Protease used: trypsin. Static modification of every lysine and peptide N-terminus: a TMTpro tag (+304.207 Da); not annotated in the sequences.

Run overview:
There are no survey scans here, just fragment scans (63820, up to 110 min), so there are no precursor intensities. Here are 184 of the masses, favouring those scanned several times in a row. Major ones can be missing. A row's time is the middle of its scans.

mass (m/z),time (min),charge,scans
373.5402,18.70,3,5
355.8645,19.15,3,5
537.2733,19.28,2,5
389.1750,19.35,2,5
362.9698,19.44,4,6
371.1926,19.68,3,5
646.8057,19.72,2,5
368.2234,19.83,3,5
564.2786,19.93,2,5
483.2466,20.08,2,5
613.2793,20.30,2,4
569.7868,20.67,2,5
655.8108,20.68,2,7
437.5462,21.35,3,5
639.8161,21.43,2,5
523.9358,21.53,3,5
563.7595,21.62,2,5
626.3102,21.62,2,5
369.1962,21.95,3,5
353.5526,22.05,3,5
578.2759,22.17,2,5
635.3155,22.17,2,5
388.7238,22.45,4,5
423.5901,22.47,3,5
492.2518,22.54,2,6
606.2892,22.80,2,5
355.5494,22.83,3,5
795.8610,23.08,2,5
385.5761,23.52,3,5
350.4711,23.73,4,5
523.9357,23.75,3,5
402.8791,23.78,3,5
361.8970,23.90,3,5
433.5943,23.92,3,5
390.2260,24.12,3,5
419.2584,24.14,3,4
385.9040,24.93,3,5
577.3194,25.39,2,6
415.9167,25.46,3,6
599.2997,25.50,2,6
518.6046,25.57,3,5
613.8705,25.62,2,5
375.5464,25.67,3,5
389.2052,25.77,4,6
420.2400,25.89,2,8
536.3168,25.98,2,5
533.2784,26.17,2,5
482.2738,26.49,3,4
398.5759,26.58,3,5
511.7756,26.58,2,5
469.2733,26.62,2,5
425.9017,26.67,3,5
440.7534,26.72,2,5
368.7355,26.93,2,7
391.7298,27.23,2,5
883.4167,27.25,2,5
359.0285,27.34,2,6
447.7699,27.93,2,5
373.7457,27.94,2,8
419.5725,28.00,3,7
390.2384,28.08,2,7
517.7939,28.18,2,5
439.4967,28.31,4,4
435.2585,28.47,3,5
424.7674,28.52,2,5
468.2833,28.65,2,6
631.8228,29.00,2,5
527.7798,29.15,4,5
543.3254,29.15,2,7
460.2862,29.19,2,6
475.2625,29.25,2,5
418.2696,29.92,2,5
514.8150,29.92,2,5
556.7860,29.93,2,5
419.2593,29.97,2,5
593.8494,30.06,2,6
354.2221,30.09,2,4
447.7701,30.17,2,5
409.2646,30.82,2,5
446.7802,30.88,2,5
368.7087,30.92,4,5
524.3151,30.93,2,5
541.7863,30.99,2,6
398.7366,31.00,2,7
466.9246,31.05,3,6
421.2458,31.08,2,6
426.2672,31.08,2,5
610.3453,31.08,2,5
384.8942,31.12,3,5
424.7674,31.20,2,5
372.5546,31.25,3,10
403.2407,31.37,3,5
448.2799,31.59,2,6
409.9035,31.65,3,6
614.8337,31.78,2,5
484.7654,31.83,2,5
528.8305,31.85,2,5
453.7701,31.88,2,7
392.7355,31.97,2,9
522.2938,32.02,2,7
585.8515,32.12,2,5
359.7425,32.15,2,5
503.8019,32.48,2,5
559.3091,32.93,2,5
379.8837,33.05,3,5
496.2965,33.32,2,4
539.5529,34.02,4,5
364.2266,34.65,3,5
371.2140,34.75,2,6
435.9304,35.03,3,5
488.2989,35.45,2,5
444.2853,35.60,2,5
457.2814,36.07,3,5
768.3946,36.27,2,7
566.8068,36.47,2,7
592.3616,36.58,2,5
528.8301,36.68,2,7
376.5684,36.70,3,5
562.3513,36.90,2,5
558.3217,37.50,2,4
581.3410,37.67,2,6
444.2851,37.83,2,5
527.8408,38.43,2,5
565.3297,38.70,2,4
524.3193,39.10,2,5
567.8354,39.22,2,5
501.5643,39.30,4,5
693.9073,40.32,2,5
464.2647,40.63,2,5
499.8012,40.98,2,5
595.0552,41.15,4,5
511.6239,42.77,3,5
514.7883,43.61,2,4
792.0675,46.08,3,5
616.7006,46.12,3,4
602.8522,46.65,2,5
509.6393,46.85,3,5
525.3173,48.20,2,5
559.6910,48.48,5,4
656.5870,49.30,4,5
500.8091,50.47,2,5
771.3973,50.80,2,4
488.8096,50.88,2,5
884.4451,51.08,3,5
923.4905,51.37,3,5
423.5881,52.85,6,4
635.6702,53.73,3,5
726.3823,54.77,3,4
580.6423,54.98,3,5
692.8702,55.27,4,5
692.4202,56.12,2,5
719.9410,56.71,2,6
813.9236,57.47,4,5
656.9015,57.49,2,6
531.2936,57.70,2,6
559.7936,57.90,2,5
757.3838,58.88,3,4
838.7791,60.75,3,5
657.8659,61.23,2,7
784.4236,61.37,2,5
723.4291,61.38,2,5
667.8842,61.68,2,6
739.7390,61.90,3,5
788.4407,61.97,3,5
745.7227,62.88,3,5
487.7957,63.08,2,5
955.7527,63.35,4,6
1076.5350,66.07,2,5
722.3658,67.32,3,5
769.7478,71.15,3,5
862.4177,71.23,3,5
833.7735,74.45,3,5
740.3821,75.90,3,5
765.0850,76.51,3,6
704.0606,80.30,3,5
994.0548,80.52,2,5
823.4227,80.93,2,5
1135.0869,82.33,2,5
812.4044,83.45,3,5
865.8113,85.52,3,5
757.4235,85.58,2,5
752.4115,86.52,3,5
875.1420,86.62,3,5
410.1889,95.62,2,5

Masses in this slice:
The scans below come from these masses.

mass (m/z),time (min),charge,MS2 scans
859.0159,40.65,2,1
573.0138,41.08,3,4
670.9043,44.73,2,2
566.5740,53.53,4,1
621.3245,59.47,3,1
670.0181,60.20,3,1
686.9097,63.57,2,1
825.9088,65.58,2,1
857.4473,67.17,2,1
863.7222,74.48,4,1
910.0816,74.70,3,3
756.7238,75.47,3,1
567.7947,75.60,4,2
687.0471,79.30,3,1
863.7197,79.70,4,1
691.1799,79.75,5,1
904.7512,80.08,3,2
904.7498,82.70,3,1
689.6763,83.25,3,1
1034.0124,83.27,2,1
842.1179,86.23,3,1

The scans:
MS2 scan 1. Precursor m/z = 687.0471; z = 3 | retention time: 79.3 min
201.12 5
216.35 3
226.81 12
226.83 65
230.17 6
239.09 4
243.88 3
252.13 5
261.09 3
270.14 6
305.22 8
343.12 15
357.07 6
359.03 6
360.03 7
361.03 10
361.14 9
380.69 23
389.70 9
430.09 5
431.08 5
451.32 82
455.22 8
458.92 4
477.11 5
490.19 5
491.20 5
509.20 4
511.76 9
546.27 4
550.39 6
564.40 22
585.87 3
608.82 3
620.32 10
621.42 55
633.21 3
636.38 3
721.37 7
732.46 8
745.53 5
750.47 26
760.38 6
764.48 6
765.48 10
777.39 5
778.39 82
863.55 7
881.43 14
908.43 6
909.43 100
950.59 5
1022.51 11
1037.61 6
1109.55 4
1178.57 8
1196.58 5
Candidates, best first:
  GEETGMISSLEGLK (confidence 0.99)
Interpreted peaks:
201.12 5 int(IS)
216.35 3 none
226.81 12 none
226.83 65 none
230.17 6 none
239.09 4 none
243.88 3 none
252.13 5 none
261.09 3 none
270.14 6 none
305.22 8 intact tag
343.12 15 none
357.07 6 none
359.03 6 none
360.03 7 none
361.03 10 none
361.14 9 none
380.69 23 none
389.70 9 none
430.09 5 none
431.08 5 none
451.32 82 y1
455.22 8 none
458.92 4 none
477.11 5 none
490.19 5 none
491.20 5 none
509.20 4 none
511.76 9 none
546.27 4 none
550.39 6 none
564.40 22 y2
585.87 3 none
608.82 3 none
620.32 10 b3
621.42 55 y3
633.21 3 none
636.38 3 none
721.37 7 b4
732.46 8 y4-H2O
745.53 5 none
750.47 26 y4
760.38 6 b5-H2O
764.48 6 none
765.48 10 none
777.39 5 none
778.39 82 b5
863.55 7 y5
881.43 14 a6
908.43 6 none
909.43 100 b6
950.59 5 y6
1022.51 11 b7
1037.61 6 y7
1109.55 4 b8
1178.57 8 b9-H2O
1196.58 5 b9

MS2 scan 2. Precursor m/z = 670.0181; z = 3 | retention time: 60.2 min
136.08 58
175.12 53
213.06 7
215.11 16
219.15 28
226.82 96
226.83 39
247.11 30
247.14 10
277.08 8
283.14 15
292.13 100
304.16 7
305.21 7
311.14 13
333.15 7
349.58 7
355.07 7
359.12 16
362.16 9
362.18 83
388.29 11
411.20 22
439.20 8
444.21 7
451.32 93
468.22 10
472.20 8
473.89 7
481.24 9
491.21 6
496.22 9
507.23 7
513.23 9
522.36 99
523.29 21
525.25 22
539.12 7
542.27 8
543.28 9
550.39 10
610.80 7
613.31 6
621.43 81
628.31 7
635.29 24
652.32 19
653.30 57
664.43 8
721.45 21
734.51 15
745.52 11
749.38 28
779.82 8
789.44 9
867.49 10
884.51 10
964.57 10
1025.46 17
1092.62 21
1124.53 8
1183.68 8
Candidates, best first:
  MSPEM(+15.99)EVYGNVK (confidence 0.99)
Interpreted peaks:
136.08 58 imm. Y
175.12 53 none
213.06 7 none
215.11 16 none
219.15 28 none
226.82 96 none
226.83 39 none
247.11 30 none
247.14 10 none
277.08 8 none
283.14 15 none
292.13 100 none
304.16 7 none
305.21 7 intact tag
311.14 13 none
333.15 7 none
349.58 7 none
355.07 7 none
359.12 16 none
362.16 9 none
362.18 83 none
388.29 11 none
411.20 22 none
439.20 8 none
444.21 7 none
451.32 93 y1
468.22 10 none
472.20 8 none
473.89 7 none
481.24 9 none
491.21 6 none
496.22 9 none
507.23 7 none
513.23 9 none
522.36 99 none
523.29 21 b2
525.25 22 none
539.12 7 none
542.27 8 none
543.28 9 none
550.39 10 y2
610.80 7 none
613.31 6 none
621.43 81 none
628.31 7 none
635.29 24 none
652.32 19 none
653.30 57 none
664.43 8 y3
721.45 21 y4
734.51 15 none
745.52 11 none
749.38 28 b4
779.82 8 none
789.44 9 none
867.49 10 y5-NH3
884.51 10 y5
964.57 10 none
1025.46 17 b6
1092.62 21 none
1124.53 8 b7
1183.68 8 none

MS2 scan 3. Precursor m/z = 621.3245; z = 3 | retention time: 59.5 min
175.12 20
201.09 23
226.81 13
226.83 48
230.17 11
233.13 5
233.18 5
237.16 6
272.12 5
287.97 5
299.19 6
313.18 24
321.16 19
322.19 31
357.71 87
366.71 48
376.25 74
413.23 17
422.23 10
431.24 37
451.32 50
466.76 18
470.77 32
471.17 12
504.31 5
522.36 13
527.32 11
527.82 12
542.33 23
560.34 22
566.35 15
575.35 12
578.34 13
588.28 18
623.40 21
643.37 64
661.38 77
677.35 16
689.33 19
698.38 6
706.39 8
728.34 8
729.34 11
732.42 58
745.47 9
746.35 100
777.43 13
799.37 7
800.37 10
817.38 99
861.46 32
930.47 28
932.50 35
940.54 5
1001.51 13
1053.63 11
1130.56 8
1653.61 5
Candidates, best first:
  APSTAEALAGTSYYR (confidence 0.99)
Interpreted peaks:
175.12 20 y1
201.09 23 int(AE)
226.81 13 none
226.83 48 none
230.17 11 none
233.13 5 none
233.18 5 none
237.16 6 none
272.12 5 int(AEA)
287.97 5 none
299.19 6 none
313.18 24 int(ALAG)
321.16 19 y2-NH3
322.19 31 none
357.71 87 none
366.71 48 none
376.25 74 b1
413.23 17 none
422.23 10 none
431.24 37 none
451.32 50 none
466.76 18 none
470.77 32 none
471.17 12 none
504.31 5 none
522.36 13 none
527.32 11 none
527.82 12 none
542.33 23 b3-H2O
560.34 22 b3
566.35 15 none
575.35 12 none
578.34 13 none
588.28 18 y4
623.40 21 none
643.37 64 b4-H2O
661.38 77 b4
677.35 16 none
689.33 19 y5
698.38 6 none
706.39 8 none
728.34 8 y6-H2O
729.34 11 none
732.42 58 b5
745.47 9 none
746.35 100 y6
777.43 13 none
799.37 7 y7-H2O
800.37 10 none
817.38 99 y7
861.46 32 b6
930.47 28 y8
932.50 35 b7
940.54 5 none
1001.51 13 y9
1053.63 11 none
1130.56 8 y10
1653.61 5 none

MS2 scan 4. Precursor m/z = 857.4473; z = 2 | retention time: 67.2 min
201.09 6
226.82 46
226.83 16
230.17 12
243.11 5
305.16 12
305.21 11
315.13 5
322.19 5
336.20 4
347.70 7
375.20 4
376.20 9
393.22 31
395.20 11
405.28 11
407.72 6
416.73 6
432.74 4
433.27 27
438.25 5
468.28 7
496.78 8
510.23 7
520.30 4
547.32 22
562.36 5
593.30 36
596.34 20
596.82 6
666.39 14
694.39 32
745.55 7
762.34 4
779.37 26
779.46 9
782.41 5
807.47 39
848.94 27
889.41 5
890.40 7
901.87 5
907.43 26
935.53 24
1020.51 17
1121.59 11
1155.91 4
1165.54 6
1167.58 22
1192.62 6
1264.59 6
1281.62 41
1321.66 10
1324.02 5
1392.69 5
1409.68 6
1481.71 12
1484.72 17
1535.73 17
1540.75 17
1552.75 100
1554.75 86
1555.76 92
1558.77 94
Candidates, best first:
  QNFIQGEAEAFR (confidence 0.99)
Interpreted peaks:
201.09 6 int(EA)
226.82 46 none
226.83 16 none
230.17 12 none
243.11 5 none
305.16 12 y2-NH3
305.21 11 intact tag
315.13 5 int(QGE)
322.19 5 y2
336.20 4 none
347.70 7 none
375.20 4 int(NFI)
376.20 9 y3-NH3
393.22 31 y3
395.20 11 none
405.28 11 a1
407.72 6 none
416.73 6 none
432.74 4 none
433.27 27 b1
438.25 5 none
468.28 7 none
496.78 8 none
510.23 7 none
520.30 4 none
547.32 22 b2
562.36 5 none
593.30 36 y5
596.34 20 none
596.82 6 none
666.39 14 a3
694.39 32 b3
745.55 7 none
762.34 4 y7-NH3
779.37 26 y7
779.46 9 none
782.41 5 none
807.47 39 b4
848.94 27 p-NH3++
889.41 5 y8-H2O
890.40 7 y8-NH3
901.87 5 none
907.43 26 y8
935.53 24 b5
1020.51 17 y9
1121.59 11 b7
1155.91 4 none
1165.54 6 none
1167.58 22 y10
1192.62 6 b8
1264.59 6 y11-NH3
1281.62 41 y11
1321.66 10 b9
1324.02 5 none
1392.69 5 none
1409.68 6 none
1481.71 12 none
1484.72 17 none
1535.73 17 none
1540.75 17 none
1552.75 100 none
1554.75 86 none
1555.76 92 none
1558.77 94 none

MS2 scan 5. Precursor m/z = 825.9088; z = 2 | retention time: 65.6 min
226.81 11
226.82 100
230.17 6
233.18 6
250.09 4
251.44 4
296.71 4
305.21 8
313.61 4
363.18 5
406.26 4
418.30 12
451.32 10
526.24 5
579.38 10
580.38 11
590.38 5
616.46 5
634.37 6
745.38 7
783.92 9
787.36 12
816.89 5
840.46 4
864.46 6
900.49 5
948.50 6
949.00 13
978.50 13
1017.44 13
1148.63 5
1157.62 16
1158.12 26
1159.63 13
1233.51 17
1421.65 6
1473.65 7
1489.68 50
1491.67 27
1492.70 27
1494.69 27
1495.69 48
Candidates, best first:
  LSETENFYMGR (confidence 0.99)
Interpreted peaks:
226.81 11 none
226.82 100 none
230.17 6 none
233.18 6 none
250.09 4 none
251.44 4 none
296.71 4 none
305.21 8 intact tag
313.61 4 none
363.18 5 y3
406.26 4 none
418.30 12 b1
451.32 10 none
526.24 5 y4
579.38 10 none
580.38 11 none
590.38 5 none
616.46 5 none
634.37 6 b3
745.38 7 none
783.92 9 none
787.36 12 y6
816.89 5 p-H2O++
840.46 4 none
864.46 6 b5
900.49 5 none
948.50 6 none
949.00 13 none
978.50 13 b6
1017.44 13 y8
1148.63 5 none
1157.62 16 none
1158.12 26 none
1159.63 13 none
1233.51 17 y10
1421.65 6 none
1473.65 7 none
1489.68 50 none
1491.67 27 none
1492.70 27 none
1494.69 27 none
1495.69 48 none

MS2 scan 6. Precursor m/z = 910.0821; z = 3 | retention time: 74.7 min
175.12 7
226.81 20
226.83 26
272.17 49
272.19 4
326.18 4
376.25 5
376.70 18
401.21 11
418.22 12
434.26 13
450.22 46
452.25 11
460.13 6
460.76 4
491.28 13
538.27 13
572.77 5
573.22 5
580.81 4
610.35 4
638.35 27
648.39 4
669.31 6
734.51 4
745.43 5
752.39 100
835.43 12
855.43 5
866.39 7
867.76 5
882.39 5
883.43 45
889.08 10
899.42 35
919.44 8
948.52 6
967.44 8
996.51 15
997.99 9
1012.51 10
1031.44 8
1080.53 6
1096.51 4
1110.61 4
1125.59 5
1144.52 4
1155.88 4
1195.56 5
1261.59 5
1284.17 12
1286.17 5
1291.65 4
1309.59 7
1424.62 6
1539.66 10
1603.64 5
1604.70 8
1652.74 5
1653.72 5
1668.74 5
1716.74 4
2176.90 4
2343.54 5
Candidates, best first:
  EGFNM(+15.99)ILDDGGDLTNM(+15.99)MHEPR (confidence 0.95)
Interpreted peaks:
175.12 7 y1
226.81 20 none
226.83 26 none
272.17 49 y2
272.19 4 none
326.18 4 none
376.25 5 none
376.70 18 none
401.21 11 y3
418.22 12 none
434.26 13 b1
450.22 46 none
452.25 11 none
460.13 6 none
460.76 4 none
491.28 13 b2
538.27 13 y4
572.77 5 y9++
573.22 5 none
580.81 4 none
610.35 4 a3
638.35 27 b3
648.39 4 none
669.31 6 y5
734.51 4 none
745.43 5 none
752.39 100 b4
835.43 12 b5-CH4SO
855.43 5 none
866.39 7 y7-CH4SO
867.76 5 none
882.39 5 none
883.43 45 none
889.08 10 none
899.42 35 b5
919.44 8 none
948.52 6 none
967.44 8 y8-CH4SO
996.51 15 none
997.99 9 none
1012.51 10 b6
1031.44 8 y8
1080.53 6 y9-CH4SO
1096.51 4 none
1110.61 4 none
1125.59 5 b7
1144.52 4 y9
1155.88 4 none
1195.56 5 y10-CH4SO
1261.59 5 none
1284.17 12 none
1286.17 5 none
1291.65 4 b9-CH4SO
1309.59 7 y12-CH4SO
1424.62 6 y13-CH4SO
1539.66 10 y14-CH4SO
1603.64 5 y14
1604.70 8 none
1652.74 5 y15-CH4SO
1653.72 5 none
1668.74 5 none
1716.74 4 y15
2176.90 4 none
2343.54 5 none

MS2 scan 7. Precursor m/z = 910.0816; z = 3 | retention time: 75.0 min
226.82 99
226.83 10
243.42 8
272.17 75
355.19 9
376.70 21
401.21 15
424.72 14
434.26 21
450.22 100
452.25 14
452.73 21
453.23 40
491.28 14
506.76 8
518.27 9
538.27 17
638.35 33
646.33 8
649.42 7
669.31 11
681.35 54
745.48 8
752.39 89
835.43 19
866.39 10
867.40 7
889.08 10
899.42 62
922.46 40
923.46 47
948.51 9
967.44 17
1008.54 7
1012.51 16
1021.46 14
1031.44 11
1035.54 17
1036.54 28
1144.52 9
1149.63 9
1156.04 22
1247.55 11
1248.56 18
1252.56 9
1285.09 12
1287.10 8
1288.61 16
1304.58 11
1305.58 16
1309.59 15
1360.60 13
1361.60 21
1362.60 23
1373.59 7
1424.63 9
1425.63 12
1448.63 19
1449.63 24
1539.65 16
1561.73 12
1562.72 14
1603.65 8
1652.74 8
Same precursor as scan 6 and at about the same time. Shared peaks include scan 6's b5, b6, y2, y3, y4, y8, y9 and y14.
Candidates, best first:
  EGFNM(+15.99)ILDDGGDLTNM(+15.99)MHEPR (confidence 0.90)
  EGFNM(+15.99)ILDDGGDLTNMM(+15.99)HEPR (confidence 0.05)
The fragments leave the site open.
Interpreted peaks, taking the likeliest candidate:
226.82 99 none
226.83 10 none
243.42 8 none
272.17 75 y2
355.19 9 none
376.70 21 none
401.21 15 y3
424.72 14 none
434.26 21 b1
450.22 100 none
452.25 14 none
452.73 21 none
453.23 40 none
491.28 14 b2
506.76 8 none
518.27 9 none
538.27 17 y4
638.35 33 b3
646.33 8 none
649.42 7 none
669.31 11 none
681.35 54 none
745.48 8 none
752.39 89 b4
835.43 19 b5-CH4SO
866.39 10 y7-CH4SO
867.40 7 none
889.08 10 none
899.42 62 b5
922.46 40 none
923.46 47 none
948.51 9 b6-CH4SO
967.44 17 y8-CH4SO
1008.54 7 none
1012.51 16 b6
1021.46 14 none
1031.44 11 y8
1035.54 17 none
1036.54 28 none
1144.52 9 y9
1149.63 9 none
1156.04 22 none
1247.55 11 none
1248.56 18 none
1252.56 9 y11-CH4SO
1285.09 12 none
1287.10 8 none
1288.61 16 none
1304.58 11 none
1305.58 16 none
1309.59 15 y12-CH4SO
1360.60 13 none
1361.60 21 none
1362.60 23 none
1373.59 7 y12
1424.63 9 y13-CH4SO
1425.63 12 y13-CH4SO iso1
1448.63 19 none
1449.63 24 none
1539.65 16 y14-CH4SO
1561.73 12 none
1562.72 14 none
1603.65 8 y14
1652.74 8 y15-CH4SO

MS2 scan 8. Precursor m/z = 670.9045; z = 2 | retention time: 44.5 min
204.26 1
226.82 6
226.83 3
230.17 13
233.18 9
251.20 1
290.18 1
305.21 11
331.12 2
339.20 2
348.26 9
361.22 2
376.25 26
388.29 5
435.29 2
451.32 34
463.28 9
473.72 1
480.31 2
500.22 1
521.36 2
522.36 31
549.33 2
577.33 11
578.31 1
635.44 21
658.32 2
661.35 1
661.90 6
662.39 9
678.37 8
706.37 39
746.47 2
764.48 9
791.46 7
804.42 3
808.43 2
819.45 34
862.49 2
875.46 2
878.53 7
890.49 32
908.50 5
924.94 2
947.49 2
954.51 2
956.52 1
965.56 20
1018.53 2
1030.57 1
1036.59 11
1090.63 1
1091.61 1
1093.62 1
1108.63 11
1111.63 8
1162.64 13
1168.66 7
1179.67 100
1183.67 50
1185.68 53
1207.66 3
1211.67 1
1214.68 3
Candidates, best first:
  ASNELAK (confidence 0.99)
Interpreted peaks:
204.26 1 none
226.82 6 none
226.83 3 none
230.17 13 none
233.18 9 none
251.20 1 none
290.18 1 none
305.21 11 intact tag
331.12 2 int(SNE)
339.20 2 none
348.26 9 a1
361.22 2 none
376.25 26 b1
388.29 5 none
435.29 2 a2
451.32 34 y1
463.28 9 b2
473.72 1 none
480.31 2 none
500.22 1 none
521.36 2 none
522.36 31 y2
549.33 2 a3
577.33 11 b3
578.31 1 none
635.44 21 y3
658.32 2 none
661.35 1 none
661.90 6 p-H2O++
662.39 9 p-NH3++
678.37 8 a4
706.37 39 b4
746.47 2 y4-H2O
764.48 9 y4
791.46 7 a5
804.42 3 none
808.43 2 none
819.45 34 b5
862.49 2 a6
875.46 2 none
878.53 7 y5
890.49 32 b6
908.50 5 none
924.94 2 none
947.49 2 none
954.51 2 none
956.52 1 none
965.56 20 y6
1018.53 2 none
1030.57 1 none
1036.59 11 none
1090.63 1 none
1091.61 1 none
1093.62 1 none
1108.63 11 none
1111.63 8 none
1162.64 13 none
1168.66 7 none
1179.67 100 none
1183.67 50 none
1185.68 53 none
1207.66 3 none
1211.67 1 none
1214.68 3 none

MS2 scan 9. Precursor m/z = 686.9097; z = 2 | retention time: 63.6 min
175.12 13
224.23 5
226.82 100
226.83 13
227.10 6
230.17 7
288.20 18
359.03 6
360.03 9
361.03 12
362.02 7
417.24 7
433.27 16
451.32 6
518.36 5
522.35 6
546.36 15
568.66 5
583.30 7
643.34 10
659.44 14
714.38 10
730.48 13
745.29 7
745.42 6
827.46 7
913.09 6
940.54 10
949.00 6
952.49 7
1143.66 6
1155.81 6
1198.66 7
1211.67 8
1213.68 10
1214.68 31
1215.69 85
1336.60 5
Candidates, best first:
  QLIAPEELR (confidence 0.99)
Interpreted peaks:
175.12 13 y1
224.23 5 none
226.82 100 none
226.83 13 none
227.10 6 none
230.17 7 none
288.20 18 y2
359.03 6 none
360.03 9 none
361.03 12 none
362.02 7 none
417.24 7 y3
433.27 16 b1
451.32 6 none
518.36 5 a2
522.35 6 none
546.36 15 b2
568.66 5 none
583.30 7 none
643.34 10 y5
659.44 14 b3
714.38 10 y6
730.48 13 b4
745.29 7 none
745.42 6 none
827.46 7 y7
913.09 6 none
940.54 10 y8
949.00 6 none
952.49 7 none
1143.66 6 none
1155.81 6 none
1198.66 7 none
1211.67 8 none
1213.68 10 none
1214.68 31 none
1215.69 85 none
1336.60 5 none

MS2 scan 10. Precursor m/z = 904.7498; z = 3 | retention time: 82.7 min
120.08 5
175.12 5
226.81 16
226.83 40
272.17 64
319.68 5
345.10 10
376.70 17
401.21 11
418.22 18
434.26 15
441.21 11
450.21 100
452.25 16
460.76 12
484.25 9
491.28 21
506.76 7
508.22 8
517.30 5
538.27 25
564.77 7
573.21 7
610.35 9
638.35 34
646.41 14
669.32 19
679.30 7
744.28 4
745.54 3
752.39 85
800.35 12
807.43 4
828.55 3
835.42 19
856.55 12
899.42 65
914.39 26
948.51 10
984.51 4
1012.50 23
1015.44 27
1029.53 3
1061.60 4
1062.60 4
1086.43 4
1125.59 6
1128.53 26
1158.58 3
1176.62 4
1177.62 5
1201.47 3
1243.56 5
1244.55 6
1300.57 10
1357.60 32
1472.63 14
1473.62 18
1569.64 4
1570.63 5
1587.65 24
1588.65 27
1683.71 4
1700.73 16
Against scan 7, the neutral mass is about 16.00 Da lighter. Shared peaks include scan 7's b2, b3, b4, b5, b6, y2, y3 and y4. Moved by the same mass: that scan's y8 to 1015.44, y9 to 1128.53, y12 to 1357.60, y14 to 1587.65.
Candidates, best first:
  EGFNM(+15.99)ILDDGGDLTNMMHEPR (confidence 0.99)
Interpreted peaks:
120.08 5 imm. F
175.12 5 y1
226.81 16 none
226.83 40 none
272.17 64 y2
319.68 5 none
345.10 10 int(DDGG)
376.70 17 none
401.21 11 y3
418.22 18 none
434.26 15 b1
441.21 11 none
450.21 100 none
452.25 16 none
460.76 12 none
484.25 9 none
491.28 21 b2
506.76 7 none
508.22 8 y8++
517.30 5 none
538.27 25 y4
564.77 7 y9++
573.21 7 none
610.35 9 a3
638.35 34 b3
646.41 14 none
669.32 19 y5
679.30 7 y12++
744.28 4 none
745.54 3 none
752.39 85 b4
800.35 12 y6
807.43 4 none
828.55 3 none
835.42 19 b5-CH4SO
856.55 12 none
899.42 65 b5
914.39 26 y7
948.51 10 b6-CH4SO
984.51 4 a6
1012.50 23 b6
1015.44 27 y8
1029.53 3 none
1061.60 4 b7-CH4SO
1062.60 4 b7-CH4SO iso1
1086.43 4 none
1125.59 6 b7
1128.53 26 y9
1158.58 3 none
1176.62 4 b8-CH4SO
1177.62 5 b8-CH4SO iso1
1201.47 3 none
1243.56 5 y10
1244.55 6 y10 iso1
1300.57 10 y11
1357.60 32 y12
1472.63 14 y13
1473.62 18 y13 iso1
1569.64 4 y14-H2O
1570.63 5 y14-NH3
1587.65 24 y14
1588.65 27 y14 iso1
1683.71 4 y15-NH3
1700.73 16 y15

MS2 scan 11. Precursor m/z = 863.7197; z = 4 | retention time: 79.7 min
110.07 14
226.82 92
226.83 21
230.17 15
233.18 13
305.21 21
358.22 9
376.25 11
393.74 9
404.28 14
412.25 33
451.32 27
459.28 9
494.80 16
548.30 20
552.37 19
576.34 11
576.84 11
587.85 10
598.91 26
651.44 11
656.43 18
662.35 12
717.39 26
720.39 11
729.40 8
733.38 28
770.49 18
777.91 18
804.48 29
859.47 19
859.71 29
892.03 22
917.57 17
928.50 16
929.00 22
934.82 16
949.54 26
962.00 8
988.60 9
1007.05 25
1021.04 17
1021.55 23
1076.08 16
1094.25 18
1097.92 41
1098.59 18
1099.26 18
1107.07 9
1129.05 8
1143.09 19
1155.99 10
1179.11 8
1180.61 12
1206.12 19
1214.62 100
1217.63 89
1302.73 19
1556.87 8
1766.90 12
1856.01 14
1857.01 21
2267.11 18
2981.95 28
Candidates, best first:
  VLESAIANAEHN(+0.98)DGADIDDLKVTK (confidence 0.98)
Interpreted peaks:
110.07 14 imm. H
226.82 92 none
226.83 21 none
230.17 15 none
233.18 13 none
305.21 21 intact tag
358.22 9 none
376.25 11 none
393.74 9 none
404.28 14 b1
412.25 33 none
451.32 27 y1
459.28 9 none
494.80 16 none
548.30 20 none
552.37 19 y2
576.34 11 none
576.84 11 none
587.85 10 none
598.91 26 y5++
651.44 11 y3
656.43 18 y6++
662.35 12 none
717.39 26 y14+++
720.39 11 b11++
729.40 8 none
733.38 28 none
770.49 18 y8++
777.91 18 b12++
804.48 29 b5
859.47 19 p-NH3++++
859.71 29 none
892.03 22 y11++
917.57 17 b6
928.50 16 none
929.00 22 none
934.82 16 none
949.54 26 y12++
962.00 8 none
988.60 9 b7
1007.05 25 y13++
1021.04 17 none
1021.55 23 none
1076.08 16 none
1094.25 18 none
1097.92 41 none
1098.59 18 none
1099.26 18 none
1107.07 9 none
1129.05 8 none
1143.09 19 none
1155.99 10 none
1179.11 8 none
1180.61 12 none
1206.12 19 none
1214.62 100 none
1217.63 89 none
1302.73 19 b10
1556.87 8 none
1766.90 12 none
1856.01 14 none
1857.01 21 none
2267.11 18 none
2981.95 28 none

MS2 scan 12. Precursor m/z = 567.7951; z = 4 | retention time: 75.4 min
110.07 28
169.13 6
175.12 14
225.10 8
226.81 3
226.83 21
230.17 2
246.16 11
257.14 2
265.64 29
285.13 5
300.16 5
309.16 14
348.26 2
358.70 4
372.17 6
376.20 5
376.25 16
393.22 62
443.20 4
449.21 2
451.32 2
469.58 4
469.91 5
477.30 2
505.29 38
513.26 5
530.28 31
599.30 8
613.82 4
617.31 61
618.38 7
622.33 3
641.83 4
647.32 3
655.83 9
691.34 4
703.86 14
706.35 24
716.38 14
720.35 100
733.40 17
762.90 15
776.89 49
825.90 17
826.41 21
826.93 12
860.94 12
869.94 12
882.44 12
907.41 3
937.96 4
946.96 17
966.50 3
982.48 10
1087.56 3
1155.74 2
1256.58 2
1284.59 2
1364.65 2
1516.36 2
Candidates, best first:
  AELDEYREELVSHFAR (confidence 0.99)
Interpreted peaks:
110.07 28 imm. H
169.13 6 none
175.12 14 y1
225.10 8 int(SH)
226.81 3 none
226.83 21 none
230.17 2 none
246.16 11 y2
257.14 2 int(HF-CO)
265.64 29 y4++
285.13 5 int(HF)
300.16 5 y5-H2O++
309.16 14 y5++
348.26 2 a1
358.70 4 y6++
372.17 6 int(SHF)
376.20 5 y3-NH3
376.25 16 b1
393.22 62 y3
443.20 4 int(SHFA)
449.21 2 int(EYR)
451.32 2 none
469.58 4 y11+++
469.91 5 y11+++ iso1
477.30 2 a2
505.29 38 b2
513.26 5 y4-NH3
530.28 31 y4
599.30 8 y5-H2O
613.82 4 y10-NH3++
617.31 61 y5
618.38 7 b3
622.33 3 y10++
641.83 4 none
647.32 3 b8-NH3++
655.83 9 b8++
691.34 4 none
703.86 14 y11++
706.35 24 none
716.38 14 y6
720.35 100 b9++
733.40 17 b4
762.90 15 none
776.89 49 b10++
825.90 17 y13++
826.41 21 none
826.93 12 none
860.94 12 b12-H2O++
869.94 12 b12++
882.44 12 y14++
907.41 3 none
937.96 4 y15-H2O++
946.96 17 y15++
966.50 3 none
982.48 10 none
1087.56 3 y9
1155.74 2 none
1256.58 2 none
1284.59 2 none
1364.65 2 none
1516.36 2 none

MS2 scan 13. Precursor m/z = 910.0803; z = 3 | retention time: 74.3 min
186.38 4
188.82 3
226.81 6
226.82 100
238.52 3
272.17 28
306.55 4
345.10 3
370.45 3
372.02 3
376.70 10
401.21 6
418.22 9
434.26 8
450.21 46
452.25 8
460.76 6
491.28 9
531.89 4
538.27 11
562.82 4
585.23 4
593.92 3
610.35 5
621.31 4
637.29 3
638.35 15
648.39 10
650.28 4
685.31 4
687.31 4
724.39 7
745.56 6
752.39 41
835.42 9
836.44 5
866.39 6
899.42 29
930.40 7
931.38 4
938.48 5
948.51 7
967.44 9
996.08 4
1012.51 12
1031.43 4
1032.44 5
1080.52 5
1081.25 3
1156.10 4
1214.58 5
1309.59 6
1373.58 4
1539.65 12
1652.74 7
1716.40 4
Same precursor as scan 7. A modification may sit on another residue here, which would move the fragments between the two sites. Recurring here: that scan's b4, b5, b6, y2, y3, y4, y8 and y12.
Candidates, best first:
  EGFNM(+15.99)ILDDGGDLTNMM(+15.99)HEPR (confidence 0.95)
Interpreted peaks:
186.38 4 none
188.82 3 none
226.81 6 none
226.82 100 none
238.52 3 none
272.17 28 y2
306.55 4 none
345.10 3 int(DDGG)
370.45 3 none
372.02 3 none
376.70 10 none
401.21 6 y3
418.22 9 none
434.26 8 b1
450.21 46 none
452.25 8 none
460.76 6 none
491.28 9 b2
531.89 4 none
538.27 11 y4
562.82 4 none
585.23 4 none
593.92 3 none
610.35 5 a3
621.31 4 y5-CH4SO
637.29 3 none
638.35 15 b3
648.39 10 none
650.28 4 y11-NH3++
685.31 4 y5
687.31 4 y12++
724.39 7 a4
745.56 6 none
752.39 41 b4
835.42 9 none
836.44 5 none
866.39 6 y7-CH4SO
899.42 29 b5
930.40 7 y7
931.38 4 none
938.48 5 none
948.51 7 b6-CH4SO
967.44 9 y8-CH4SO
996.08 4 none
1012.51 12 b6
1031.43 4 y8
1032.44 5 y8 iso1
1080.52 5 none
1081.25 3 none
1156.10 4 none
1214.58 5 none
1309.59 6 y12-CH4SO
1373.58 4 y12
1539.65 12 y14-CH4SO
1652.74 7 y15-CH4SO
1716.40 4 none

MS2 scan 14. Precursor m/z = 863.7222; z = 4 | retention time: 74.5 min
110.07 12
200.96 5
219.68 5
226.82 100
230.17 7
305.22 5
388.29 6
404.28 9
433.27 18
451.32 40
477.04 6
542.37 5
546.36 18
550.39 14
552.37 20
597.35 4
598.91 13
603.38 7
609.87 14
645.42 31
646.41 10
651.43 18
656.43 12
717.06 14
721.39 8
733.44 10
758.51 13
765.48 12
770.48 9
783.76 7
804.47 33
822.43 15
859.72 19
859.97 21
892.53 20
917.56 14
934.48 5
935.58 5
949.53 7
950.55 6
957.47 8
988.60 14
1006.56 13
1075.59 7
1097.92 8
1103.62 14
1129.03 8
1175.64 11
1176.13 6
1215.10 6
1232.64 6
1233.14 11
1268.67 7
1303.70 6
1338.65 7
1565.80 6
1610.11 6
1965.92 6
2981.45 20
The same precursor as scan 11, but 5 min earlier. A modification may sit on another residue here, which would move the fragments between the two sites. The peaks in common include that scan's b7, y1, y2, y3, y5++, y6++, y8++ and y12++.
Candidates, best first:
  VLESAIAN(+0.98)AEHNDGADIDDLKVTK (confidence 0.98)
Interpreted peaks:
110.07 12 imm. H
200.96 5 none
219.68 5 none
226.82 100 none
230.17 7 none
305.22 5 intact tag
388.29 6 none
404.28 9 b1
433.27 18 none
451.32 40 y1
477.04 6 none
542.37 5 y4++
546.36 18 none
550.39 14 none
552.37 20 y2
597.35 4 none
598.91 13 y5++
603.38 7 none
609.87 14 none
645.42 31 none
646.41 10 b3
651.43 18 y3
656.43 12 y6++
717.06 14 y14+++
721.39 8 none
733.44 10 b4
758.51 13 none
765.48 12 none
770.48 9 y8++
783.76 7 y16+++
804.47 33 b5
822.43 15 none
859.72 19 none
859.97 21 none
892.53 20 none
917.56 14 b6
934.48 5 b21+++
935.58 5 none
949.53 7 y12++
950.55 6 none
957.47 8 none
988.60 14 b7
1006.56 13 y13++
1075.59 7 none
1097.92 8 none
1103.62 14 b8
1129.03 8 none
1175.64 11 none
1176.13 6 none
1215.10 6 none
1232.64 6 y17++
1233.14 11 y17++ iso1
1268.67 7 none
1303.70 6 b10
1338.65 7 none
1565.80 6 none
1610.11 6 none
1965.92 6 none
2981.45 20 none

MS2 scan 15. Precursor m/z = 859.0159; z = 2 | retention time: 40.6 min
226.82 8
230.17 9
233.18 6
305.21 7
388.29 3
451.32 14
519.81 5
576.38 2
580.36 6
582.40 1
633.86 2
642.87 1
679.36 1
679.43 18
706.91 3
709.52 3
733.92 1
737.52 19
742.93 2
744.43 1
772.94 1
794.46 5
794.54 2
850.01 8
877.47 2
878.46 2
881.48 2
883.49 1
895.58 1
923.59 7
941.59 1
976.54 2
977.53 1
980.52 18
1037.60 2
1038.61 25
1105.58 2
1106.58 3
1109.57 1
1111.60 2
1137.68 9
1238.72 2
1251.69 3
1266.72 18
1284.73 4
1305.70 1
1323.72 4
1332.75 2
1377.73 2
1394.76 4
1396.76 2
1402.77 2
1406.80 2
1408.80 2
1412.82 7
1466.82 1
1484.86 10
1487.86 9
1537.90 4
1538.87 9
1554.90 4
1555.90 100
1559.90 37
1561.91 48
Candidates, best first:
  KGEDVEK (confidence 0.99)
Interpreted peaks:
226.82 8 none
230.17 9 none
233.18 6 none
305.21 7 intact tag
388.29 3 none
451.32 14 y1
519.81 5 b4++
576.38 2 none
580.36 6 y2
582.40 1 none
633.86 2 b6++
642.87 1 none
679.36 1 none
679.43 18 y3
706.91 3 none
709.52 3 a1
733.92 1 none
737.52 19 b1
742.93 2 none
744.43 1 none
772.94 1 none
794.46 5 y4
794.54 2 b2
850.01 8 p-H2O++
877.47 2 none
878.46 2 none
881.48 2 none
883.49 1 none
895.58 1 a3
923.59 7 b3
941.59 1 none
976.54 2 none
977.53 1 none
980.52 18 y6
1037.60 2 none
1038.61 25 b4
1105.58 2 none
1106.58 3 none
1109.57 1 none
1111.60 2 none
1137.68 9 b5
1238.72 2 a6
1251.69 3 none
1266.72 18 b6
1284.73 4 none
1305.70 1 none
1323.72 4 none
1332.75 2 none
1377.73 2 none
1394.76 4 none
1396.76 2 none
1402.77 2 none
1406.80 2 none
1408.80 2 none
1412.82 7 none
1466.82 1 none
1484.86 10 none
1487.86 9 none
1537.90 4 none
1538.87 9 none
1554.90 4 none
1555.90 100 none
1559.90 37 none
1561.91 48 none

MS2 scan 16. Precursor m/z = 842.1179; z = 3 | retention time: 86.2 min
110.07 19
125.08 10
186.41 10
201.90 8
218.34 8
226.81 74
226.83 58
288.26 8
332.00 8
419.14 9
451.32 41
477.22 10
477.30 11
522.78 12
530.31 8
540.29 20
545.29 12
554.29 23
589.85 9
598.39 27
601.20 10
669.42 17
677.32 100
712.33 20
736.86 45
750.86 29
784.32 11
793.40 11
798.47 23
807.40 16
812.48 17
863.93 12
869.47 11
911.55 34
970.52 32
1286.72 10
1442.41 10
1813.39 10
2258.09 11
Candidates, best first:
  ATYTQTHMDFIIEAFK (confidence 0.99)
Interpreted peaks:
110.07 19 imm. H
125.08 10 none
186.41 10 none
201.90 8 none
218.34 8 none
226.81 74 none
226.83 58 none
288.26 8 none
332.00 8 none
419.14 9 none
451.32 41 y1
477.22 10 none
477.30 11 b2
522.78 12 none
530.31 8 none
540.29 20 none
545.29 12 b7-H2O++
554.29 23 b7++
589.85 9 none
598.39 27 y2
601.20 10 none
669.42 17 y3
677.32 100 b9++
712.33 20 none
736.86 45 none
750.86 29 b10++
784.32 11 none
793.40 11 none
798.47 23 y4
807.40 16 b11++
812.48 17 none
863.93 12 b12++
869.47 11 b5
911.55 34 y5
970.52 32 b6
1286.72 10 y8
1442.41 10 none
1813.39 10 none
2258.09 11 none

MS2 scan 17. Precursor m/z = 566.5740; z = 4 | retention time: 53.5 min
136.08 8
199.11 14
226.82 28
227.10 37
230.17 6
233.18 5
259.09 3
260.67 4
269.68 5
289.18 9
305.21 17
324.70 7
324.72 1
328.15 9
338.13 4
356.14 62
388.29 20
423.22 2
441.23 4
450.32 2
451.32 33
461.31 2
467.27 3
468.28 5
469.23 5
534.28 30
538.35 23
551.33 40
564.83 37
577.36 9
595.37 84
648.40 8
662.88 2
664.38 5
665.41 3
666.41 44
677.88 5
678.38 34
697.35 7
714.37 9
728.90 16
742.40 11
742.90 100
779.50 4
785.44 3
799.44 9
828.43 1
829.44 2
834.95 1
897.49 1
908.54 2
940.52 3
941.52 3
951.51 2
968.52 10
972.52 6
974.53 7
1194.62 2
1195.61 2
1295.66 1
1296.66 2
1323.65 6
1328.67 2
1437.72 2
Candidates, best first:
  GGDYKPEEIAGSK (confidence 0.99)
Interpreted peaks:
136.08 8 imm. Y
199.11 14 int(PE-CO)
226.82 28 none
227.10 37 int(PE)
230.17 6 none
233.18 5 none
259.09 3 int(EE)
260.67 4 y2-H2O++
269.68 5 y2++
289.18 9 y3-H2O++
305.21 17 intact tag
324.70 7 y4-H2O++
324.72 1 none
328.15 9 none
338.13 4 int(PEE-H2O)
356.14 62 int(PEE)
388.29 20 none
423.22 2 none
441.23 4 none
450.32 2 none
451.32 33 y1
461.31 2 none
467.27 3 none
468.28 5 none
469.23 5 int(PEEI)
534.28 30 b3
538.35 23 y2
551.33 40 none
564.83 37 none
577.36 9 y3-H2O
595.37 84 y3
648.40 8 y4-H2O
662.88 2 none
664.38 5 none
665.41 3 none
666.41 44 y4
677.88 5 none
678.38 34 b7++
697.35 7 b4
714.37 9 none
728.90 16 none
742.40 11 none
742.90 100 b8++
779.50 4 y5
785.44 3 none
799.44 9 b9++
828.43 1 none
829.44 2 none
834.95 1 b10++
897.49 1 none
908.54 2 y6
940.52 3 none
941.52 3 none
951.51 2 none
968.52 10 none
972.52 6 none
974.53 7 none
1194.62 2 none
1195.61 2 none
1295.66 1 none
1296.66 2 none
1323.65 6 none
1328.67 2 none
1437.72 2 none

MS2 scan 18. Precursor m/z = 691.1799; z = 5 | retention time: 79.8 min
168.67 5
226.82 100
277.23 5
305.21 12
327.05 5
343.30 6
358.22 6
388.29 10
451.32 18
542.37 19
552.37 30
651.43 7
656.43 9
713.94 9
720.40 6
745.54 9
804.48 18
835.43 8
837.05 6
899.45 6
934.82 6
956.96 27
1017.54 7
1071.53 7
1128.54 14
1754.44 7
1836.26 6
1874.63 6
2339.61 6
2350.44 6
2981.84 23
The same neutral mass as scan 14, at another charge, but 5 min later. A modification may sit on another residue here, which would move the fragments between the two sites. The peaks in common include scan 14's b5, y1, y2, y3, y4++ and y6++.
Candidates, best first:
  VLESAIANAEHN(+0.98)DGADIDDLKVTK (confidence 0.65)
  VLESAIAN(+0.98)AEHNDGADIDDLKVTK (confidence 0.30)
The fragments leave the site open.
Interpreted peaks, taking the likeliest candidate:
168.67 5 none
226.82 100 none
277.23 5 none
305.21 12 intact tag
327.05 5 none
343.30 6 none
358.22 6 none
388.29 10 none
451.32 18 y1
542.37 19 y4++
552.37 30 y2
651.43 7 y3
656.43 9 y6++
713.94 9 y7++
720.40 6 b11++
745.54 9 none
804.48 18 b5
835.43 8 b13++
837.05 6 none
899.45 6 b15++
934.82 6 none
956.96 27 b16++
1017.54 7 none
1071.53 7 none
1128.54 14 b19++
1754.44 7 none
1836.26 6 none
1874.63 6 none
2339.61 6 none
2350.44 6 none
2981.84 23 none

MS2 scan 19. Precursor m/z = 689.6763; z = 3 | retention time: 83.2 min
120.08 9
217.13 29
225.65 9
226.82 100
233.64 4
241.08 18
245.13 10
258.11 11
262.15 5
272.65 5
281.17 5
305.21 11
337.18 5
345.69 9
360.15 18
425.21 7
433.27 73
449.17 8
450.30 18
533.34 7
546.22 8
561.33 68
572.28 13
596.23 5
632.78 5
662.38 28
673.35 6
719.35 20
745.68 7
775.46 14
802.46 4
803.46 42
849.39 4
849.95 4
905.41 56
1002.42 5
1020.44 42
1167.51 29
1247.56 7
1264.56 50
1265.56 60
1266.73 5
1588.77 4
Candidates, best first:
  QQELPFDGEFFYSR (confidence 0.99)
Interpreted peaks:
120.08 9 imm. F
217.13 29 none
225.65 9 none
226.82 100 none
233.64 4 none
241.08 18 none
245.13 10 y2-NH3
258.11 11 int(QE)
262.15 5 y2
272.65 5 none
281.17 5 none
305.21 11 intact tag
337.18 5 none
345.69 9 none
360.15 18 int(PFD)
425.21 7 y3
433.27 73 b1
449.17 8 int(FDGE)
450.30 18 none
533.34 7 a2
546.22 8 int(PFDGE)
561.33 68 b2
572.28 13 y4
596.23 5 none
632.78 5 y10++
662.38 28 a3
673.35 6 b3-NH3
719.35 20 y5
745.68 7 none
775.46 14 a4
802.46 4 none
803.46 42 b4
849.39 4 none
849.95 4 none
905.41 56 y7
1002.42 5 y8-H2O
1020.44 42 y8
1167.51 29 y9
1247.56 7 none
1264.56 50 y10
1265.56 60 y10 iso1
1266.73 5 none
1588.77 4 none

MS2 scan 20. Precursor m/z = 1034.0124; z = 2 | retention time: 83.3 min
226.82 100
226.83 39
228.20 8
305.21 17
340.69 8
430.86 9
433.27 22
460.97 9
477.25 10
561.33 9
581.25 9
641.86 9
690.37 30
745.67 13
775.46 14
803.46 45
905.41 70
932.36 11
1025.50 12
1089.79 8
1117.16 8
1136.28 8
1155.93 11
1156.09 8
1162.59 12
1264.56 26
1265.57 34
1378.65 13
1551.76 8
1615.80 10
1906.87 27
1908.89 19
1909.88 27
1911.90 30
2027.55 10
Same neutral mass as scan 19, at another charge and at about the same time. The peaks in common include scan 19's b1, b2, b4, y7 and y10.
Candidates, best first:
  QQELPFDGEFFYSR (confidence 0.90)
Interpreted peaks:
226.82 100 none
226.83 39 none
228.20 8 none
305.21 17 intact tag
340.69 8 none
430.86 9 none
433.27 22 b1
460.97 9 none
477.25 10 none
561.33 9 b2
581.25 9 none
641.86 9 none
690.37 30 b3
745.67 13 none
775.46 14 a4
803.46 45 b4
905.41 70 y7
932.36 11 none
1025.50 12 p-NH3++
1089.79 8 none
1117.16 8 none
1136.28 8 none
1155.93 11 none
1156.09 8 none
1162.59 12 b7
1264.56 26 y10
1265.57 34 y10 iso1
1378.65 13 none
1551.76 8 none
1615.80 10 none
1906.87 27 none
1908.89 19 none
1909.88 27 none
1911.90 30 none
2027.55 10 none

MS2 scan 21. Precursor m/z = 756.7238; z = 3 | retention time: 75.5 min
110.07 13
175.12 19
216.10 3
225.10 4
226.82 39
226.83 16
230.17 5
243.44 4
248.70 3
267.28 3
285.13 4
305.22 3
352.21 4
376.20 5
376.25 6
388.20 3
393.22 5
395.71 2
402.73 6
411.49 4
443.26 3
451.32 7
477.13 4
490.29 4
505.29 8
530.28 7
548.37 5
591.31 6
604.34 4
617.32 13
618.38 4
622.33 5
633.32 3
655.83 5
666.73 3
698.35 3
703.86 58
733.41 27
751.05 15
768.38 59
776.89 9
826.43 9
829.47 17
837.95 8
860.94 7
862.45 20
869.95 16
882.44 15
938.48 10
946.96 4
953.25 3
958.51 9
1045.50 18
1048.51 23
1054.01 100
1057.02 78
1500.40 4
Same neutral mass as scan 12, at another charge and at about the same time. The peaks in common include scan 12's y1, y3, y4, y5, y10++, y11++, y14++ and y15++.
Candidates, best first:
  AELDEYREELVSHFAR (confidence 0.99)
Interpreted peaks:
110.07 13 imm. H
175.12 19 y1
216.10 3 none
225.10 4 int(SH)
226.82 39 none
226.83 16 none
230.17 5 none
243.44 4 none
248.70 3 none
267.28 3 none
285.13 4 int(HF)
305.22 3 intact tag
352.21 4 none
376.20 5 y3-NH3
376.25 6 b1
388.20 3 none
393.22 5 y3
395.71 2 none
402.73 6 none
411.49 4 none
443.26 3 none
451.32 7 none
477.13 4 none
490.29 4 none
505.29 8 b2
530.28 7 y4
548.37 5 none
591.31 6 b7++
604.34 4 none
617.32 13 y5
618.38 4 b3
622.33 5 y10++
633.32 3 none
655.83 5 b8++
666.73 3 none
698.35 3 none
703.86 58 y11++
733.41 27 b4
751.05 15 p-NH3+++
768.38 59 y12++
776.89 9 b10++
826.43 9 b11++
829.47 17 y7
837.95 8 none
860.94 7 b12-H2O++
862.45 20 b5
869.95 16 b12++
882.44 15 y14++
938.48 10 b13++
946.96 4 y15++
953.25 3 none
958.51 9 y8
1045.50 18 none
1048.51 23 none
1054.01 100 none
1057.02 78 none
1500.40 4 none

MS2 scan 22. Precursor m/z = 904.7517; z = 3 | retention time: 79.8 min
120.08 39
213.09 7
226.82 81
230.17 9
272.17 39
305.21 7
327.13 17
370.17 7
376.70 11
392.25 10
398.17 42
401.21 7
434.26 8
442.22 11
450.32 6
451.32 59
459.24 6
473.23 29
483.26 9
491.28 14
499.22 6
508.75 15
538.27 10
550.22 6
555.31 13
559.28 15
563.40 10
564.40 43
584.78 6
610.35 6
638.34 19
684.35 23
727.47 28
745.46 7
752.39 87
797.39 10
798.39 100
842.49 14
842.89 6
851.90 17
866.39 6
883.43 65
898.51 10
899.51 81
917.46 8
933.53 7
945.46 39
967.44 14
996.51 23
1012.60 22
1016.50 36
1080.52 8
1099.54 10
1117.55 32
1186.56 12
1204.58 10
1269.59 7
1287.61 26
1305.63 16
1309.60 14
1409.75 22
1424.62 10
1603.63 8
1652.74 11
Same precursor as scan 10, but 3 min earlier. A modification may sit on another residue here, which would move the fragments between the two sites. Recurring here: that scan's b1, b2, b3, b4, y2, y3 and y4.
Candidates, best first:
  EGFNMILDDGGDLTNM(+15.99)MHEPR (confidence 0.50)
  EGFNMILDDGGDLTNMM(+15.99)HEPR (confidence 0.45)
The fragments leave the site open.
Interpreted peaks, taking the likeliest candidate:
120.08 39 imm. F
213.09 7 none
226.82 81 none
230.17 9 none
272.17 39 y2
305.21 7 intact tag
327.13 17 none
370.17 7 none
376.70 11 none
392.25 10 none
398.17 42 none
401.21 7 y3
434.26 8 b1
442.22 11 none
450.32 6 none
451.32 59 none
459.24 6 none
473.23 29 none
483.26 9 none
491.28 14 b2
499.22 6 none
508.75 15 none
538.27 10 y4
550.22 6 none
555.31 13 none
559.28 15 none
563.40 10 none
564.40 43 none
584.78 6 none
610.35 6 a3
638.34 19 b3
684.35 23 none
727.47 28 none
745.46 7 none
752.39 87 b4
797.39 10 none
798.39 100 none
842.49 14 none
842.89 6 none
851.90 17 none
866.39 6 y7-CH4SO
883.43 65 b5
898.51 10 none
899.51 81 none
917.46 8 none
933.53 7 none
945.46 39 none
967.44 14 y8-CH4SO
996.51 23 b6
1012.60 22 none
1016.50 36 none
1080.52 8 y9-CH4SO
1099.54 10 none
1117.55 32 none
1186.56 12 none
1204.58 10 none
1269.59 7 none
1287.61 26 none
1305.63 16 none
1309.60 14 y12-CH4SO
1409.75 22 none
1424.62 10 y13-CH4SO
1603.63 8 y14
1652.74 11 none
Probable second peptide in the scan: SYENFATSTPDNAIGDYLK [z=3] - y1 451.32, b2 555.31, y2 564.40, b3 684.35, y3 727.47, b4 798.39, y4 842.49, y5 899.51, b5 945.46, y6 1012.60, b6 1016.50, b7 1117.55, b8 1204.58, b9 1305.63, y10 1409.75

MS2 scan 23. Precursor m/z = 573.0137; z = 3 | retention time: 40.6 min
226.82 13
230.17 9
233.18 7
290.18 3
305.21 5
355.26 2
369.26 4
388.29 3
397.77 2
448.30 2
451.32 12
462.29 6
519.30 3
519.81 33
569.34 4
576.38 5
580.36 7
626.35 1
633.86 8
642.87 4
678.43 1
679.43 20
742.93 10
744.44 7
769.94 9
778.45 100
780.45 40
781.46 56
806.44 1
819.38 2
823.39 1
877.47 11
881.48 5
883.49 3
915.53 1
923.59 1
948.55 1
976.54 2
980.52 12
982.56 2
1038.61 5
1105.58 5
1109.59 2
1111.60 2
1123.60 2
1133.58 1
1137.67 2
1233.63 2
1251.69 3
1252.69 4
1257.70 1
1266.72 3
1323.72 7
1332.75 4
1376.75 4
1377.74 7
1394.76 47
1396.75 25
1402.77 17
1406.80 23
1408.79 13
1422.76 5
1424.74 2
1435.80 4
Same neutral mass as scan 15, at another charge and at about the same time. Shared peaks include scan 15's b4++, b5, b6, b6++, y1, y2, y3 and y6.
Candidates, best first:
  KGEDVEK (confidence 0.99)
Interpreted peaks:
226.82 13 none
230.17 9 none
233.18 7 none
290.18 3 none
305.21 5 intact tag
355.26 2 none
369.26 4 b1++
388.29 3 none
397.77 2 b2++
448.30 2 none
451.32 12 y1
462.29 6 b3++
519.30 3 none
519.81 33 b4++
569.34 4 b5++
576.38 5 none
580.36 7 y2
626.35 1 none
633.86 8 b6++
642.87 4 none
678.43 1 none
679.43 20 y3
742.93 10 none
744.44 7 none
769.94 9 none
778.45 100 none
780.45 40 none
781.46 56 none
806.44 1 none
819.38 2 none
823.39 1 none
877.47 11 none
881.48 5 none
883.49 3 none
915.53 1 none
923.59 1 b3
948.55 1 none
976.54 2 none
980.52 12 y6
982.56 2 none
1038.61 5 b4
1105.58 5 none
1109.59 2 none
1111.60 2 none
1123.60 2 none
1133.58 1 none
1137.67 2 b5
1233.63 2 none
1251.69 3 none
1252.69 4 none
1257.70 1 none
1266.72 3 b6
1323.72 7 none
1332.75 4 none
1376.75 4 none
1377.74 7 none
1394.76 47 none
1396.75 25 none
1402.77 17 none
1406.80 23 none
1408.79 13 none
1422.76 5 none
1424.74 2 none
1435.80 4 none

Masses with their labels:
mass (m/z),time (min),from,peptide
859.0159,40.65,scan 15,KGEDVEK
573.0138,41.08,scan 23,KGEDVEK
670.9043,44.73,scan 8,ASNELAK
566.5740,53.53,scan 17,GGDYKPEEIAGSK
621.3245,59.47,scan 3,APSTAEALAGTSYYR
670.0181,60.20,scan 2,MSPEM(+15.99)EVYGNVK
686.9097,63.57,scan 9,QLIAPEELR
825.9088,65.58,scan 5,LSETENFYMGR
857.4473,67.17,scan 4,QNFIQGEAEAFR
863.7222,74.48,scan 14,VLESAIAN(+0.98)AEHNDGADIDDLKVTK
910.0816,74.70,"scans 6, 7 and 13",EGFNM(+15.99)ILDDGGDLTNM(+15.99)MHEPR
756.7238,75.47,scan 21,AELDEYREELVSHFAR
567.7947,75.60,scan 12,AELDEYREELVSHFAR
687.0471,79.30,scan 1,GEETGMISSLEGLK
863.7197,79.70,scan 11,VLESAIANAEHN(+0.98)DGADIDDLKVTK
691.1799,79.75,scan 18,VLESAIANAEHN(+0.98)DGADIDDLKVTK (site uncertain)
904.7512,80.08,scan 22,EGFNMILDDGGDLTNM(+15.99)MHEPR (site uncertain)
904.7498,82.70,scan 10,EGFNM(+15.99)ILDDGGDLTNMMHEPR
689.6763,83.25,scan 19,QQELPFDGEFFYSR
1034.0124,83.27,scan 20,QQELPFDGEFFYSR
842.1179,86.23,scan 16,ATYTQTHMDFIIEAFK